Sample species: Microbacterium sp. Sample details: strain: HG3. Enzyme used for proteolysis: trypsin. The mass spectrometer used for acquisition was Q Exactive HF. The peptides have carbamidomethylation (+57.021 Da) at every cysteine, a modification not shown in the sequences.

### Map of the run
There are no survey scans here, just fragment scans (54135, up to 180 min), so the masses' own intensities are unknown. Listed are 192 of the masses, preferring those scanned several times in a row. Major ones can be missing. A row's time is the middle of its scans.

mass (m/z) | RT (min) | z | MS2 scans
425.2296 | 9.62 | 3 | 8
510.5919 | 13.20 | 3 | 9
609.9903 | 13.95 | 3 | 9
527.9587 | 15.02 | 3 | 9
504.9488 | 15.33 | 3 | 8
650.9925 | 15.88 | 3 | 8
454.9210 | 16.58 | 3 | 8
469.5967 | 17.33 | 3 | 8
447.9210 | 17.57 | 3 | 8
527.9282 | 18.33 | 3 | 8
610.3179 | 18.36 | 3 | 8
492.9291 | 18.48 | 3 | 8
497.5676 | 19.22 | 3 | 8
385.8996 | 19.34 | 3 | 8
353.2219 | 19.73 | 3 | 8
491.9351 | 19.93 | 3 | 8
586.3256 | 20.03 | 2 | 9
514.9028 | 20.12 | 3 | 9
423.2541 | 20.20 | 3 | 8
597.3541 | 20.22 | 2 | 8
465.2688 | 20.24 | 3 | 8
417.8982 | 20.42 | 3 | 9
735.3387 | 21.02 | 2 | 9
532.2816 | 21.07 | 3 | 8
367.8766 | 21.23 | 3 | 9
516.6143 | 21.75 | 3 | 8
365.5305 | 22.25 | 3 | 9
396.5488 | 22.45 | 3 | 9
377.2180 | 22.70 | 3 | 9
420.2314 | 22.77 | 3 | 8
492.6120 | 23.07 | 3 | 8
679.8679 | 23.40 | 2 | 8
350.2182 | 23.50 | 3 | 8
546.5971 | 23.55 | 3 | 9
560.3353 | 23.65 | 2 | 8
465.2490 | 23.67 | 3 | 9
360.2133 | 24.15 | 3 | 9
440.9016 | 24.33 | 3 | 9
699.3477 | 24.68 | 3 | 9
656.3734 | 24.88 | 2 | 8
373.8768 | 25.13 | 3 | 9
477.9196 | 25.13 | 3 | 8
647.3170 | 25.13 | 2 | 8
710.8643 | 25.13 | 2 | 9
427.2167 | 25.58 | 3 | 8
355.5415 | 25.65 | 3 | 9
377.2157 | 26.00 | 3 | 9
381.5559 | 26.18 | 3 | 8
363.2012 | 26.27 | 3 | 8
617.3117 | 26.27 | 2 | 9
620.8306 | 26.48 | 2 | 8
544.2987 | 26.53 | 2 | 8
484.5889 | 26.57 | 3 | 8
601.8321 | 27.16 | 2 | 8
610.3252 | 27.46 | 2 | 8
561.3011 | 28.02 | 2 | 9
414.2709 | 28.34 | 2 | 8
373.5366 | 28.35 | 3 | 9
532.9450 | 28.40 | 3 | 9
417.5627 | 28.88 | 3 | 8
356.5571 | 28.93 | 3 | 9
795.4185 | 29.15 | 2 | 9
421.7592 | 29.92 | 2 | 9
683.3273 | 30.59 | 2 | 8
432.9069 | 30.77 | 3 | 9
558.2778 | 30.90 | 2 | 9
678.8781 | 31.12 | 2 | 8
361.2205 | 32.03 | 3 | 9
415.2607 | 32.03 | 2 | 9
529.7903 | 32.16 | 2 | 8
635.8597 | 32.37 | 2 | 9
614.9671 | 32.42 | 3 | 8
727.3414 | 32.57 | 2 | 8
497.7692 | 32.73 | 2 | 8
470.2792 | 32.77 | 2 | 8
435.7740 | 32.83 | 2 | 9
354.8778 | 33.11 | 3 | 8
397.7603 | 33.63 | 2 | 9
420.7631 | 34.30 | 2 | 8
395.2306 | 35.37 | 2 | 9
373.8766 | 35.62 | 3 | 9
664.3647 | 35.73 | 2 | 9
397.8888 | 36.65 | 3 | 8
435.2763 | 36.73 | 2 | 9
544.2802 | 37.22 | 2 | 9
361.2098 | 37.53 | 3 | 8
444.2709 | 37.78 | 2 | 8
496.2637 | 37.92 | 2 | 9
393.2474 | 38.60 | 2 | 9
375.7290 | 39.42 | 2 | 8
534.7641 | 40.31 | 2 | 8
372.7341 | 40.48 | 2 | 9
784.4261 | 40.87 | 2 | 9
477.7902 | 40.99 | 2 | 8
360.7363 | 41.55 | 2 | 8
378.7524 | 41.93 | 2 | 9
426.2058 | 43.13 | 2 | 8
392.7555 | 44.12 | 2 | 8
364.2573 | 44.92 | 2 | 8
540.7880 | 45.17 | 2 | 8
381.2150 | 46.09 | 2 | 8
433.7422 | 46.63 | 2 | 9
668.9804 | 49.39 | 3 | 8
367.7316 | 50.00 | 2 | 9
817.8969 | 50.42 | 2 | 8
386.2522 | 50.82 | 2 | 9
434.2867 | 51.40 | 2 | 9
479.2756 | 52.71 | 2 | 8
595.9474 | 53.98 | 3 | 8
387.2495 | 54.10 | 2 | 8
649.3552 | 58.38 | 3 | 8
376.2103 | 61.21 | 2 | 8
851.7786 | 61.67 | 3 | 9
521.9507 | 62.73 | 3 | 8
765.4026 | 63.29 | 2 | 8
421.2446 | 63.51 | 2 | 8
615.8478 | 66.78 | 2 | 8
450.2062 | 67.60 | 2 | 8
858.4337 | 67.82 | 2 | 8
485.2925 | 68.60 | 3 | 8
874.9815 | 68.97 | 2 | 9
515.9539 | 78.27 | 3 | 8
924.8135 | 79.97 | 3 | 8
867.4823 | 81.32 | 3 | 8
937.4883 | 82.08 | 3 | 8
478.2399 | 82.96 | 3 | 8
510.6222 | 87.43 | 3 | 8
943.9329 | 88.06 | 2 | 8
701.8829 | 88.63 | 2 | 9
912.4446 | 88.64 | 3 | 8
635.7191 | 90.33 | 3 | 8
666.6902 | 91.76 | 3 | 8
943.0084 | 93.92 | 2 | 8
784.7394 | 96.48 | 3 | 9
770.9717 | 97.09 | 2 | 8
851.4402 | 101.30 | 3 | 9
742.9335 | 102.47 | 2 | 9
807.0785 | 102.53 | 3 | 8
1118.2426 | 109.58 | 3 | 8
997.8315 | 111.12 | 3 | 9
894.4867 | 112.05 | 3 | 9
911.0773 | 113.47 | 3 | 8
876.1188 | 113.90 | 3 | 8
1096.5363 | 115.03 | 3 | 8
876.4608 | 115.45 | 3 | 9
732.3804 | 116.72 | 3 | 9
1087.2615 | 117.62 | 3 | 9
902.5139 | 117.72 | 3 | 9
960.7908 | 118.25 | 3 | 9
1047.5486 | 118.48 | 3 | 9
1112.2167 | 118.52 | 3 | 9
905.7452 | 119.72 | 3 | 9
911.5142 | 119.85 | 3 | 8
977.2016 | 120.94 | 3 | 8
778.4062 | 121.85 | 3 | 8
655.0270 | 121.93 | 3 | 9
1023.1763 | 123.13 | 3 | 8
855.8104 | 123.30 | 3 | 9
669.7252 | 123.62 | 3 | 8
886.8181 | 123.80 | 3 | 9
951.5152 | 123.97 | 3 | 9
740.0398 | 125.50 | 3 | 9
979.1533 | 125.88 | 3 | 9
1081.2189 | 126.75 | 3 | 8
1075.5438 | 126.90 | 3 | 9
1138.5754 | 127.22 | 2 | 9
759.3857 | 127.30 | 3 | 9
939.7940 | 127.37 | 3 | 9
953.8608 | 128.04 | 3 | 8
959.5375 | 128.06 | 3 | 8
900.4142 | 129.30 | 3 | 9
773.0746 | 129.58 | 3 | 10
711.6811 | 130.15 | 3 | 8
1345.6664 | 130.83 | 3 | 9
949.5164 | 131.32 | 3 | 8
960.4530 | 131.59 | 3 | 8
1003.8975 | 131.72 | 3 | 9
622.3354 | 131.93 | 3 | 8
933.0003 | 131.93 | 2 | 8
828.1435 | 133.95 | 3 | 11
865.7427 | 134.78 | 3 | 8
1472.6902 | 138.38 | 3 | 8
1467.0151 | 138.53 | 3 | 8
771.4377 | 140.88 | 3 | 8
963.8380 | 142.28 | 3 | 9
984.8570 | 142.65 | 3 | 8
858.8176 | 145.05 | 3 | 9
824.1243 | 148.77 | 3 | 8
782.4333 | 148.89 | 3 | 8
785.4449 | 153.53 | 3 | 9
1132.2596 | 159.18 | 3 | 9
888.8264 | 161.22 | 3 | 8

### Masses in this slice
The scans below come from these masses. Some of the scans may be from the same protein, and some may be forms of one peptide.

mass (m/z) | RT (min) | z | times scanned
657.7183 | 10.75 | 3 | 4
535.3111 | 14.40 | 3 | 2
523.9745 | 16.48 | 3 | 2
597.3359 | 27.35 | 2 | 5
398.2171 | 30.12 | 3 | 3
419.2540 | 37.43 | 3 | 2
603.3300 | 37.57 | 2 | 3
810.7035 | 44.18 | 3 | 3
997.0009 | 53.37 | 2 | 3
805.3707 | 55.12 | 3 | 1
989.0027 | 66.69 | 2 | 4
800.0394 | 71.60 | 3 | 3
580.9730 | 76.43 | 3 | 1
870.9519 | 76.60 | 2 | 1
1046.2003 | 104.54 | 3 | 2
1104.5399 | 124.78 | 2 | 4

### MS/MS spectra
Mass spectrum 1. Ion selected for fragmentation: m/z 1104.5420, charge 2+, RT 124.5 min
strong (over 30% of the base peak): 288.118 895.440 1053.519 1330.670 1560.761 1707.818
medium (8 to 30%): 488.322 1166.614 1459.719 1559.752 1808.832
Assigned peaks:
y4	488.322
y7 +YED	895.440
y9 +SA	1053.519
y10 +L	1166.614
y13 +TEY	1559.752
b3 +ADT	288.118
ID: ADTLTFTEYLSAYEDLVTR
P(correct): 90%
Lower-ranked matches: none
Source protein: Multifunctional oxoglutarate decarboxylase/oxoglutarate dehydrogenase thiamine pyrophosphate-binding subunit/dihydrolipoyllysine-residue succinyltransferase subunit (NMQ05_11185, A0ACD4B2P6, Microbacterium maritypicum)

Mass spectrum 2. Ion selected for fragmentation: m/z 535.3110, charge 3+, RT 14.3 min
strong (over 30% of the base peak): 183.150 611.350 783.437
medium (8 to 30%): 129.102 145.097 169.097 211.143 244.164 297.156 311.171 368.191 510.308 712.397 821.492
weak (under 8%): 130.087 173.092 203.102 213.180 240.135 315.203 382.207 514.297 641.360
Assigned peaks:
y2 +PK	244.164
y3 +A	315.203
y5 +AQ	514.297
y6 +P	611.350
y8 +PI	821.492
b2 +TT	203.102
b7	641.360
b8 +A	712.397
b9 +A	783.437
y1-H2O	129.102
y1-NH3	130.087
internal-TA-CO	145.097
internal-PA	169.097
internal-TA	173.092
internal-PI-CO	183.150
internal-PI	211.143
internal-PAA	240.135
internal-PAQ	297.156
internal-PAAA	311.171
internal-PAQA	368.191
internal-PAAAA	382.207
ID: TTAKPAAAAPIPAQAPK
P(correct): 99%
Lower-ranked matches: none
Source protein: Multifunctional oxoglutarate decarboxylase/oxoglutarate dehydrogenase thiamine pyrophosphate-binding subunit/dihydrolipoyllysine-residue succinyltransferase subunit (NMQ05_11185, A0ACD4B2P6, Microbacterium maritypicum)

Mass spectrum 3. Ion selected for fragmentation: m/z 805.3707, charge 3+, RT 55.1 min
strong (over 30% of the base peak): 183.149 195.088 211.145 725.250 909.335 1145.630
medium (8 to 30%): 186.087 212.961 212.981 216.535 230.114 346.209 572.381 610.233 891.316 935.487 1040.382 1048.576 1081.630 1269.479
Assigned peaks:
y3 +QAK	346.209
y5 +LI	572.381
y8 +M[+15.9949]TD	935.487
y9 +L	1048.576
y10 +P	1145.630
b2 +GH	195.088
b7	725.250
b9 +PS	909.335
b10 +M	1040.382
b12 +TQ	1269.479
y10-CH4SO	1081.630
b9-H2O	891.316
internal-PL-CO	183.149
internal-PL	211.145
internal-TQ	230.114
ID: GHNEGDDPSMTQPLM[+15.9949]TDLIQAK
P(correct): 90%
Lower-ranked matches: none
Source protein: Multifunctional oxoglutarate decarboxylase/oxoglutarate dehydrogenase thiamine pyrophosphate-binding subunit/dihydrolipoyllysine-residue succinyltransferase subunit (NMQ05_11185, A0ACD4B2P6, Microbacterium maritypicum)

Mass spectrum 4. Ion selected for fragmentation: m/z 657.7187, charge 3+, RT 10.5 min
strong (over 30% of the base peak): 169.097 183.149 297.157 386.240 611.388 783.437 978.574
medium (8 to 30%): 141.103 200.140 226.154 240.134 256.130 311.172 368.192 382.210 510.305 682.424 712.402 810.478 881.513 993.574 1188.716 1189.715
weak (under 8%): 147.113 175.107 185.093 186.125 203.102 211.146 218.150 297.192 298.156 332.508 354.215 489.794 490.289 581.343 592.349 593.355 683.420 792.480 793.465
Relative to scan 2, this peptide measures about 367.22 Da heavier. Shared peaks include that scan's b2, b8 and b9. Moved by the same mass: that scan's y2 to 611.388 (y6 here), y3 to 682.424 (y7 here), y5 to 881.513 (y9 here), y6 to 978.574 (y10 here), y8 to 1188.716 (y12 here).
Assigned peaks:
y1 +K	147.113
y2 +A	218.150
y4 +PA	386.240
y6 +PK	611.388
y7 +A	682.424
y8 +Q	810.478
y9 +A	881.513
y10 +P	978.574
y10(2+)	489.794
y12 +PI	1188.716
b2 +TT	203.102
b8	712.402
b9 +A	783.437
b11 +PI	993.574
b13(2+) +PA	581.343
b17(2+)	793.465
y2-H2O	200.140
b2-H2O	185.093
b3-H2O	256.130
a2	175.107
internal-PA-CO	141.103
internal-PA	169.097
internal-PI-CO	183.149
internal-PI	211.146
internal-KP	226.154
internal-PAA	240.134
internal-PAQ	297.157
internal-AKP	297.192
internal-PAAA	311.172
internal-PAQA	368.192
internal-PAAAA	382.210
y12 isotope	1189.715
ID: TTAKPAAAAPIPAQAPKPAAK
P(correct): 99%
Lower-ranked matches: none
Source protein: Multifunctional oxoglutarate decarboxylase/oxoglutarate dehydrogenase thiamine pyrophosphate-binding subunit/dihydrolipoyllysine-residue succinyltransferase subunit (NMQ05_11185, A0ACD4B2P6, Microbacterium maritypicum)

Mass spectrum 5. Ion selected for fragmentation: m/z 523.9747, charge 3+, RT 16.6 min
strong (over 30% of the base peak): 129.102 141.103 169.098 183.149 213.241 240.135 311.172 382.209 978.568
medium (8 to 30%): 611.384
Relative to scan 4, this peptide measures about 401.23 Da lighter. Recurring here: that scan's y6 and y10. Shifted by that mass: that scan's b8 to 311.172 (b4 here), b9 to 382.209 (b5 here).
Assigned peaks:
y6	611.384
y10	978.568
b2 +PA	169.098
b3 +A	240.135
b4 +A	311.172
b5 +A	382.209
y1-H2O	129.102
a2	141.103
ID: PAAAAPIPAQAPKPAAK
P(correct): 90%
Lower-ranked matches: none
Source protein: Multifunctional oxoglutarate decarboxylase/oxoglutarate dehydrogenase thiamine pyrophosphate-binding subunit/dihydrolipoyllysine-residue succinyltransferase subunit (NMQ05_11185, A0ACD4B2P6, Microbacterium maritypicum)

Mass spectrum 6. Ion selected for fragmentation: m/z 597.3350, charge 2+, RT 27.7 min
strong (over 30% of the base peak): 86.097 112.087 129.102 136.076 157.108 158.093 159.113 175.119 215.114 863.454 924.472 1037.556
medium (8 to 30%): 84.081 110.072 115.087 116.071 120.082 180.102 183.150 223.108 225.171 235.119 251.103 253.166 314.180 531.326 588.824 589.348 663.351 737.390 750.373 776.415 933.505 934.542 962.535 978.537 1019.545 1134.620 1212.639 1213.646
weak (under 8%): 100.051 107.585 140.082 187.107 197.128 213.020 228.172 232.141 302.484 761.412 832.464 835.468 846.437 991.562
Assigned peaks:
y1 +R	175.119
y2 +G	232.141
y5 +SLV	531.326
y7 +TE	761.412
y8 +Y	924.472
y9 +L	1037.556
b5	663.351
b6 +S	750.373
b7 +L	863.454
b8 +V	962.535
b9 +G	1019.545
y1-H2O	157.108
y1-NH3	158.093
y2-NH3	215.114
y3-NH3	314.180
b2-NH3	253.166
b7-NH3	846.437
a7	835.468
parent-NH3(2+)	588.824
imm L/I	86.097
imm R-NH3	112.087
imm Y	136.076
ID: RLYTESLVGR
P(correct): 99%
Lower-ranked matches: none
Source protein: Multifunctional oxoglutarate decarboxylase/oxoglutarate dehydrogenase thiamine pyrophosphate-binding subunit/dihydrolipoyllysine-residue succinyltransferase subunit (NMQ05_11185, A0ACD4B2P6, Microbacterium maritypicum)

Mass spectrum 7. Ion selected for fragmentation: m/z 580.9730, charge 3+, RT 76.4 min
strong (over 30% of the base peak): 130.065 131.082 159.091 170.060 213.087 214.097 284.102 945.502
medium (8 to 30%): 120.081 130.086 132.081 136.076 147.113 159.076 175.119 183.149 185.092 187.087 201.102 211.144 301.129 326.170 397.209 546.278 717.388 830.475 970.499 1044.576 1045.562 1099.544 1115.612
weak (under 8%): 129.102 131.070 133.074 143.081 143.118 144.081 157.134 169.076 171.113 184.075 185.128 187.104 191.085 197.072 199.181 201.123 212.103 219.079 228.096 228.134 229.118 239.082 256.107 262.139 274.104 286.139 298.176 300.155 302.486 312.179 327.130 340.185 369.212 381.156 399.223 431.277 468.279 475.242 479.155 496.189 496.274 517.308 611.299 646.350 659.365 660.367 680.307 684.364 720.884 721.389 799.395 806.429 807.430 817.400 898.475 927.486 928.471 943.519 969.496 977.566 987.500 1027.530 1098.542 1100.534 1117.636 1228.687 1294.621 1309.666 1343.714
Assigned peaks:
y1 +K	147.113
y2 +D	262.139
y4 +RV	517.308
y5 +E	646.350
y6 +A	717.388
y7 +L	830.475
y8 +D	945.502
y9 +V	1044.576
y10 +A	1115.612
y11 +I	1228.687
y12 +D	1343.714
y13(2+) +P	720.884
b2 +WN	301.129
y1-H2O	129.102
y1-NH3	130.086
y8-H2O	927.486
y8-NH3	928.471
y9-NH3	1027.530
b2-NH3	284.102
b3-NH3	381.156
b4-NH3	496.189
b6-NH3	680.307
internal-AVD	286.139
internal-DIA	300.155
internal-PDI	326.170
internal-NPD	327.130
internal-PDIA	397.209
internal-DIAV	399.223
internal-PDIAV	496.274
internal-PDIAVD	611.299
imm W	159.091
ID: WNPDIAVDLAERVDK
P(correct): 90%
Lower-ranked matches: none
Source protein: Multifunctional oxoglutarate decarboxylase/oxoglutarate dehydrogenase thiamine pyrophosphate-binding subunit/dihydrolipoyllysine-residue succinyltransferase subunit (NMQ05_11185, A0ACD4B2P6, Microbacterium maritypicum)

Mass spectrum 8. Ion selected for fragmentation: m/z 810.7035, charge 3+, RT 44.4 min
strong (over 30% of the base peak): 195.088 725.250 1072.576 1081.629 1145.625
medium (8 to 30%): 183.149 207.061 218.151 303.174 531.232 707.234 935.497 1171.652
Assigned peaks:
y2 +AK	218.151
y8	935.497
y10 +PL	1145.625
b2 +GH	195.088
b7	725.250
y10-CH4SO	1081.629
b7-H2O	707.234
ID: GHNEGDDPSM[+15.9949]TQPLM[+15.9949]TNLIEAK
P(correct): 60%
Lower-ranked matches: none
Source protein: a variant or close relative of Multifunctional oxoglutarate decarboxylase/oxoglutarate dehydrogenase thiamine pyrophosphate-binding subunit/dihydrolipoyllysine-residue succinyltransferase subunit (NMQ05_11185, A0ACD4B2P6, Microbacterium maritypicum), if the peptide is right

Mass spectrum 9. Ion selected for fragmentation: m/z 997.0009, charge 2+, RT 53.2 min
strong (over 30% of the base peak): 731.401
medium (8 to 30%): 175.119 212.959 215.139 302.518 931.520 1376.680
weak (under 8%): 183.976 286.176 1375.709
Assigned peaks:
y1 +R	175.119
y7	731.401
y9 +TV	931.520
y13	1375.709
b2 +TL	215.139
b3 +A	286.176
ID: TLAANM[+15.9949]DESLTVPTATSVR
P(correct): 90%
Lower-ranked matches: none
Source protein: Multifunctional oxoglutarate decarboxylase/oxoglutarate dehydrogenase thiamine pyrophosphate-binding subunit/dihydrolipoyllysine-residue succinyltransferase subunit (NMQ05_11185, A0ACD4B2P6, Microbacterium maritypicum)

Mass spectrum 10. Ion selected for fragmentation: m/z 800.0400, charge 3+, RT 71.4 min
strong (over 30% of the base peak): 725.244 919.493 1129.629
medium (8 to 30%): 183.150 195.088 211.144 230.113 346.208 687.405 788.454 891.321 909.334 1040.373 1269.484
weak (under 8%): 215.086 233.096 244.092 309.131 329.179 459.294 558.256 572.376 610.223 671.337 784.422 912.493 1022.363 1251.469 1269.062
Against scan 3, the neutral mass is about 15.99 Da lighter. Recurring here: that scan's b2, b7, b9, b10, b12, y3 and y5. Shifted by that mass: scan 3's y8 to 919.493, y10 to 1129.629.
Assigned peaks:
y3 +QAK	346.208
y4 +I	459.294
y5 +L	572.376
y6 +D	687.405
y7 +T	788.454
y8 +M	919.493
y10 +PL	1129.629
b2 +GH	195.088
b3 +N	309.131
b6 +EGD	610.223
b7 +D	725.244
b9 +PS	909.334
b10 +M	1040.373
b12 +TQ	1269.484
y3-NH3	329.179
b9-H2O	891.321
b10-H2O	1022.363
b12-H2O	1251.469
internal-PL-CO	183.150
internal-PL	211.144
internal-MT-H2O	215.086
internal-TQ	230.113
internal-MT	233.096
internal-NE	244.092
internal-PLMTD	558.256
ID: GHNEGDDPSMTQPLMTDLIQAK
P(correct): 99%
Lower-ranked matches: none
Source protein: Multifunctional oxoglutarate decarboxylase/oxoglutarate dehydrogenase thiamine pyrophosphate-binding subunit/dihydrolipoyllysine-residue succinyltransferase subunit (NMQ05_11185, A0ACD4B2P6, Microbacterium maritypicum)

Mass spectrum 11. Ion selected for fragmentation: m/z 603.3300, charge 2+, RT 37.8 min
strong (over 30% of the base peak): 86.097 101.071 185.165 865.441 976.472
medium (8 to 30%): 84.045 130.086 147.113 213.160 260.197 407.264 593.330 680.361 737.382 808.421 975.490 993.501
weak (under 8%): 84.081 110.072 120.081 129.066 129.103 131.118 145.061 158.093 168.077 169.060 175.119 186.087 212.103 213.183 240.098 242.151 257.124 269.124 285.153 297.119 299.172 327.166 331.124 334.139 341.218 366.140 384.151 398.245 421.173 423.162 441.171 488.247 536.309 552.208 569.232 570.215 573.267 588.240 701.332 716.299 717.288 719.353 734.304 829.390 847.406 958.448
Assigned peaks:
y1 +K	147.113
y2 +L	260.197
y3 +F	407.264
y4 +E	536.309
y5 +G	593.330
y6 +S	680.361
y7 +G	737.382
y8 +A	808.421
y9 +G	865.441
y10 +Q	993.501
b2 +VI	213.160
b3 +Q	341.218
y1-H2O	129.103
y1-NH3	130.086
y10-H2O	975.490
y10-NH3	976.472
y10-H2O(2+)	488.247
a2	185.165
internal-GA	129.066
internal-GS	145.061
internal-QG-CO	158.093
internal-QG	186.087
internal-IQ	242.151
internal-QGA	257.124
internal-IQG	299.172
internal-GSGE	331.124
internal-GEF	334.139
internal-SGEF	421.173
imm E-H2O	84.045
imm K-NH3	84.081
imm L/I	86.097
imm Q	101.071
imm F	120.081
ID: VIQGAGSGEFLK
P(correct): 99%
Lower-ranked matches: none
Source protein: Multifunctional oxoglutarate decarboxylase/oxoglutarate dehydrogenase thiamine pyrophosphate-binding subunit/dihydrolipoyllysine-residue succinyltransferase subunit (NMQ05_11185, A0ACD4B2P6, Microbacterium maritypicum)

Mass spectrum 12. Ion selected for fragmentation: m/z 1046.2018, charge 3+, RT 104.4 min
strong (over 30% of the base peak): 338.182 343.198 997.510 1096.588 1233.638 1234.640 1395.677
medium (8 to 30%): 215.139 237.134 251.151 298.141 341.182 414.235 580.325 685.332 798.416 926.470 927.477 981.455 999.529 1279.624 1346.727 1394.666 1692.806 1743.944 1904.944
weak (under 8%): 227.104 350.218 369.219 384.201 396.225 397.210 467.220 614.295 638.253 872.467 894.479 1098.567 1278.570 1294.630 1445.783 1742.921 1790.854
Assigned peaks:
y2 +YR	338.182
y3 +E	467.220
y4 +F	614.295
y5 +A	685.332
y6 +L	798.416
y7 +Q	926.470
y8 +A	997.510
y9 +V	1096.588
y10 +H	1233.638
y11 +I	1346.727
y12 +V	1445.783
y15 +PEA	1742.921
b2 +TI	215.139
b3 +Q	343.198
b4 +A	414.235
b8	894.479
b12	1279.624
b13 +D	1394.666
b17	1790.854
b4-H2O	396.225
b4-NH3	397.210
internal-PE	227.104
internal-HV	237.134
internal-IH	251.151
internal-PEA	298.141
internal-VIH	350.218
internal-VFH	384.201
internal-PVFHV	580.325
y7 isotope	927.477
y10 isotope	1234.640
b13 isotope	1395.677
ID: TIQAPVFHVNGDDPEAVIHVAQLAFEYR
P(correct): 99%
Lower-ranked matches: none
Source protein: Multifunctional oxoglutarate decarboxylase/oxoglutarate dehydrogenase thiamine pyrophosphate-binding subunit/dihydrolipoyllysine-residue succinyltransferase subunit (NMQ05_11185, A0ACD4B2P6, Microbacterium maritypicum)

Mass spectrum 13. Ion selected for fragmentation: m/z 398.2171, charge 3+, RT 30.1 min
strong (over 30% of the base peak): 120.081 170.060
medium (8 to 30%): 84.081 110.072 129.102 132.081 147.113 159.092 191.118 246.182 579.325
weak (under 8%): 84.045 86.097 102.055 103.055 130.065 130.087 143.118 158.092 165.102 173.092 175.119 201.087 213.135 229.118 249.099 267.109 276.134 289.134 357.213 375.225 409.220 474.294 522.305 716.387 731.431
Assigned peaks:
y1 +K	147.113
y2 +V	246.182
y3 +E	375.225
y4 +V	474.294
y6 +EK	731.431
y1-H2O	129.102
y1-NH3	130.087
y3-H2O	357.213
internal-VE	229.118
internal-FQ	276.134
imm E-H2O	84.045
imm K-NH3	84.081
imm E	102.055
imm F	120.081
imm W	159.092
ID: WFQEKVEVK
P(correct): 99%
Lower-ranked matches: none
Source protein: Multifunctional oxoglutarate decarboxylase/oxoglutarate dehydrogenase thiamine pyrophosphate-binding subunit/dihydrolipoyllysine-residue succinyltransferase subunit (NMQ05_11185, A0ACD4B2P6, Microbacterium maritypicum)
Another precursor seems to contribute: FAEEHGISFR (3+), giving y1 175.119, y3 409.220, y4 522.305, y5 579.325, y6 716.387

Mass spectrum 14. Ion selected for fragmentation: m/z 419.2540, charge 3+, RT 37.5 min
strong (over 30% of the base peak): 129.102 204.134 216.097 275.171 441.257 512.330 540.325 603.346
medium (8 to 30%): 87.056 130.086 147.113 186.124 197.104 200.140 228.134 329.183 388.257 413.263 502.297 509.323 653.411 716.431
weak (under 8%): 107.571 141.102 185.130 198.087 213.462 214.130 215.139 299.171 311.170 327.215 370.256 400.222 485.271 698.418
Assigned peaks:
y1 +K	147.113
y2 +G	204.134
y3 +A	275.171
y4 +I	388.257
y5 +N	502.297
y6 +T	603.346
y7 +L	716.431
b2 +GR	214.130
b3 +L	327.215
b4 +N	441.257
b5 +V	540.325
b6 +L	653.411
y1-H2O	129.102
y1-NH3	130.086
y2-H2O	186.124
y5-NH3	485.271
y7-H2O	698.418
b2-NH3	197.104
a4	413.263
a5	512.330
internal-IA	185.130
internal-TN-H2O	198.087
internal-LN-CO	200.140
internal-LT	215.139
internal-TN	216.097
internal-LN	228.134
internal-NIA	299.171
internal-LTN-H2O	311.170
internal-LTN	329.183
internal-TNIA	400.222
imm N	87.056
ID: GRLNVLTNIAGK
P(correct): 99%
Lower-ranked matches: none
Source protein: Multifunctional oxoglutarate decarboxylase/oxoglutarate dehydrogenase thiamine pyrophosphate-binding subunit/dihydrolipoyllysine-residue succinyltransferase subunit (NMQ05_11185, A0ACD4B2P6, Microbacterium maritypicum)

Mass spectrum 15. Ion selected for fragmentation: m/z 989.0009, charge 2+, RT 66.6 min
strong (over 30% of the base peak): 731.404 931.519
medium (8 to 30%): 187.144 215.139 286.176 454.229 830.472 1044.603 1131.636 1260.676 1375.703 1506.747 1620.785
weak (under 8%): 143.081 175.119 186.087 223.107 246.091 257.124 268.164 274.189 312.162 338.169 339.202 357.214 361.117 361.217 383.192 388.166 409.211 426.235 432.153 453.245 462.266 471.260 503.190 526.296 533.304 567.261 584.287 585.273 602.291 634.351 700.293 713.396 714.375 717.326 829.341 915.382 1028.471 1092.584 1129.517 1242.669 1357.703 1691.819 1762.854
Against scan 9, this peptide measures about 16.00 Da lighter. Recurring here: scan 9's b2, b3, y1, y7, y9 and y13.
Assigned peaks:
y1 +R	175.119
y2 +V	274.189
y3 +S	361.217
y4 +T	462.266
y5 +A	533.304
y6 +T	634.351
y7 +P	731.404
y8 +V	830.472
y9 +T	931.519
y10 +L	1044.603
y11 +S	1131.636
y12 +E	1260.676
y13 +D	1375.703
y14 +M	1506.747
y15 +N	1620.785
y16 +A	1691.819
y17 +A	1762.854
b2 +TL	215.139
b3 +A	286.176
b4 +A	357.214
b5 +N	471.260
b6 +M	602.291
b7 +D	717.326
y7-H2O	713.396
y7-NH3	714.375
y12-H2O	1242.669
y13-H2O	1357.703
b3-H2O	268.164
b4-H2O	339.202
b5-H2O	453.245
b5-NH3	454.229
b6-H2O	584.287
b6-NH3	585.273
b7-NH3	700.293
b8-NH3	829.341
b9-H2O	915.382
b10-H2O	1028.471
b11-H2O	1129.517
a2	187.144
internal-AA	143.081
internal-AN	186.087
internal-NM	246.091
internal-AAN	257.124
internal-NMD	361.117
internal-AANM	388.166
internal-ANMD	432.153
ID: TLAANMDESLTVPTATSVR
P(correct): 99%
Lower-ranked matches: none
Source protein: Multifunctional oxoglutarate decarboxylase/oxoglutarate dehydrogenase thiamine pyrophosphate-binding subunit/dihydrolipoyllysine-residue succinyltransferase subunit (NMQ05_11185, A0ACD4B2P6, Microbacterium maritypicum)

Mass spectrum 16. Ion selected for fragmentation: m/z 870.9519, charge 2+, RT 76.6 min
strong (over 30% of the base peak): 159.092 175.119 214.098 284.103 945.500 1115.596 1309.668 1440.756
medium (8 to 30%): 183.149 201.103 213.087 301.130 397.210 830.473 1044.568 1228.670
The same neutral mass as scan 7, at another charge and at about the same time. Shared peaks include scan 7's b2, y7, y8, y9 and y10.
Assigned peaks:
y7	830.473
y8 +D	945.500
y9 +V	1044.568
y10 +A	1115.596
y13 +PDI	1440.756
b2 +WN	301.130
b2-NH3	284.103
internal-PD	213.087
internal-PDIA	397.210
imm W	159.092
ID: WNPDIAVDLAERVDK
P(correct): 90%
Lower-ranked matches: none
Source protein: Multifunctional oxoglutarate decarboxylase/oxoglutarate dehydrogenase thiamine pyrophosphate-binding subunit/dihydrolipoyllysine-residue succinyltransferase subunit (NMQ05_11185, A0ACD4B2P6, Microbacterium maritypicum)

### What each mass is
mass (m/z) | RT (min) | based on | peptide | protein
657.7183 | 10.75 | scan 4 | TTAKPAAAAPIPAQAPKPAAK | Multifunctional oxoglutarate decarboxylase/oxoglutarate dehydrogenase thiamine pyrophosphate-binding subunit/dihydrolipoyllysine-residue succinyltransferase subunit (A0ACD4B2P6)
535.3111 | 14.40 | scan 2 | TTAKPAAAAPIPAQAPK | Multifunctional oxoglutarate decarboxylase/oxoglutarate dehydrogenase thiamine pyrophosphate-binding subunit/dihydrolipoyllysine-residue succinyltransferase subunit (A0ACD4B2P6)
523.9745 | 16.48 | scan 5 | PAAAAPIPAQAPKPAAK | Multifunctional oxoglutarate decarboxylase/oxoglutarate dehydrogenase thiamine pyrophosphate-binding subunit/dihydrolipoyllysine-residue succinyltransferase subunit (A0ACD4B2P6)
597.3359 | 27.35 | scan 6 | RLYTESLVGR | Multifunctional oxoglutarate decarboxylase/oxoglutarate dehydrogenase thiamine pyrophosphate-binding subunit/dihydrolipoyllysine-residue succinyltransferase subunit (A0ACD4B2P6)
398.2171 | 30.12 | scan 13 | WFQEKVEVK | Multifunctional oxoglutarate decarboxylase/oxoglutarate dehydrogenase thiamine pyrophosphate-binding subunit/dihydrolipoyllysine-residue succinyltransferase subunit (A0ACD4B2P6)
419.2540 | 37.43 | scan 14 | GRLNVLTNIAGK | Multifunctional oxoglutarate decarboxylase/oxoglutarate dehydrogenase thiamine pyrophosphate-binding subunit/dihydrolipoyllysine-residue succinyltransferase subunit (A0ACD4B2P6)
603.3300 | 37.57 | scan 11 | VIQGAGSGEFLK | Multifunctional oxoglutarate decarboxylase/oxoglutarate dehydrogenase thiamine pyrophosphate-binding subunit/dihydrolipoyllysine-residue succinyltransferase subunit (A0ACD4B2P6)
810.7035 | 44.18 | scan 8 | GHNEGDDPSM[+15.9949]TQPLM[+15.9949]TNLIEAK (uncertain) | a variant or close relative of Multifunctional oxoglutarate decarboxylase/oxoglutarate dehydrogenase thiamine pyrophosphate-binding subunit/dihydrolipoyllysine-residue succinyltransferase subunit (A0ACD4B2P6), if the peptide is right
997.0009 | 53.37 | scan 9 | TLAANM[+15.9949]DESLTVPTATSVR | Multifunctional oxoglutarate decarboxylase/oxoglutarate dehydrogenase thiamine pyrophosphate-binding subunit/dihydrolipoyllysine-residue succinyltransferase subunit (A0ACD4B2P6)
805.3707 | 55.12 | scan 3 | GHNEGDDPSMTQPLM[+15.9949]TDLIQAK | Multifunctional oxoglutarate decarboxylase/oxoglutarate dehydrogenase thiamine pyrophosphate-binding subunit/dihydrolipoyllysine-residue succinyltransferase subunit (A0ACD4B2P6)
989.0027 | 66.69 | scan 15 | TLAANMDESLTVPTATSVR | Multifunctional oxoglutarate decarboxylase/oxoglutarate dehydrogenase thiamine pyrophosphate-binding subunit/dihydrolipoyllysine-residue succinyltransferase subunit (A0ACD4B2P6)
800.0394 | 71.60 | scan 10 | GHNEGDDPSMTQPLMTDLIQAK | Multifunctional oxoglutarate decarboxylase/oxoglutarate dehydrogenase thiamine pyrophosphate-binding subunit/dihydrolipoyllysine-residue succinyltransferase subunit (A0ACD4B2P6)
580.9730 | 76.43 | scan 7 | WNPDIAVDLAERVDK | Multifunctional oxoglutarate decarboxylase/oxoglutarate dehydrogenase thiamine pyrophosphate-binding subunit/dihydrolipoyllysine-residue succinyltransferase subunit (A0ACD4B2P6)
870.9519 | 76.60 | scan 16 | WNPDIAVDLAERVDK | Multifunctional oxoglutarate decarboxylase/oxoglutarate dehydrogenase thiamine pyrophosphate-binding subunit/dihydrolipoyllysine-residue succinyltransferase subunit (A0ACD4B2P6)
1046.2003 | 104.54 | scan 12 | TIQAPVFHVNGDDPEAVIHVAQLAFEYR | Multifunctional oxoglutarate decarboxylase/oxoglutarate dehydrogenase thiamine pyrophosphate-binding subunit/dihydrolipoyllysine-residue succinyltransferase subunit (A0ACD4B2P6)
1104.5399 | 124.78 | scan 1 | ADTLTFTEYLSAYEDLVTR | Multifunctional oxoglutarate decarboxylase/oxoglutarate dehydrogenase thiamine pyrophosphate-binding subunit/dihydrolipoyllysine-residue succinyltransferase subunit (A0ACD4B2P6)

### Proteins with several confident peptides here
- Scans 1, 2, 3, 4, 5, 6, 7, 9, 10, 11, 12, 13, 14, 15 and 16: 12 peptides of Multifunctional oxoglutarate decarboxylase/oxoglutarate dehydrogenase thiamine pyrophosphate-binding subunit/dihydrolipoyllysine-residue succinyltransferase subunit (NMQ05_11185, A0ACD4B2P6, Microbacterium maritypicum). These scans cover residues 84-104, 128-146, 236-254, 333-344, 373-387, 480-488, 559-570, 712-739, 757-778 and 783-792 of its 1228 residues. Scan 8 may belong here too.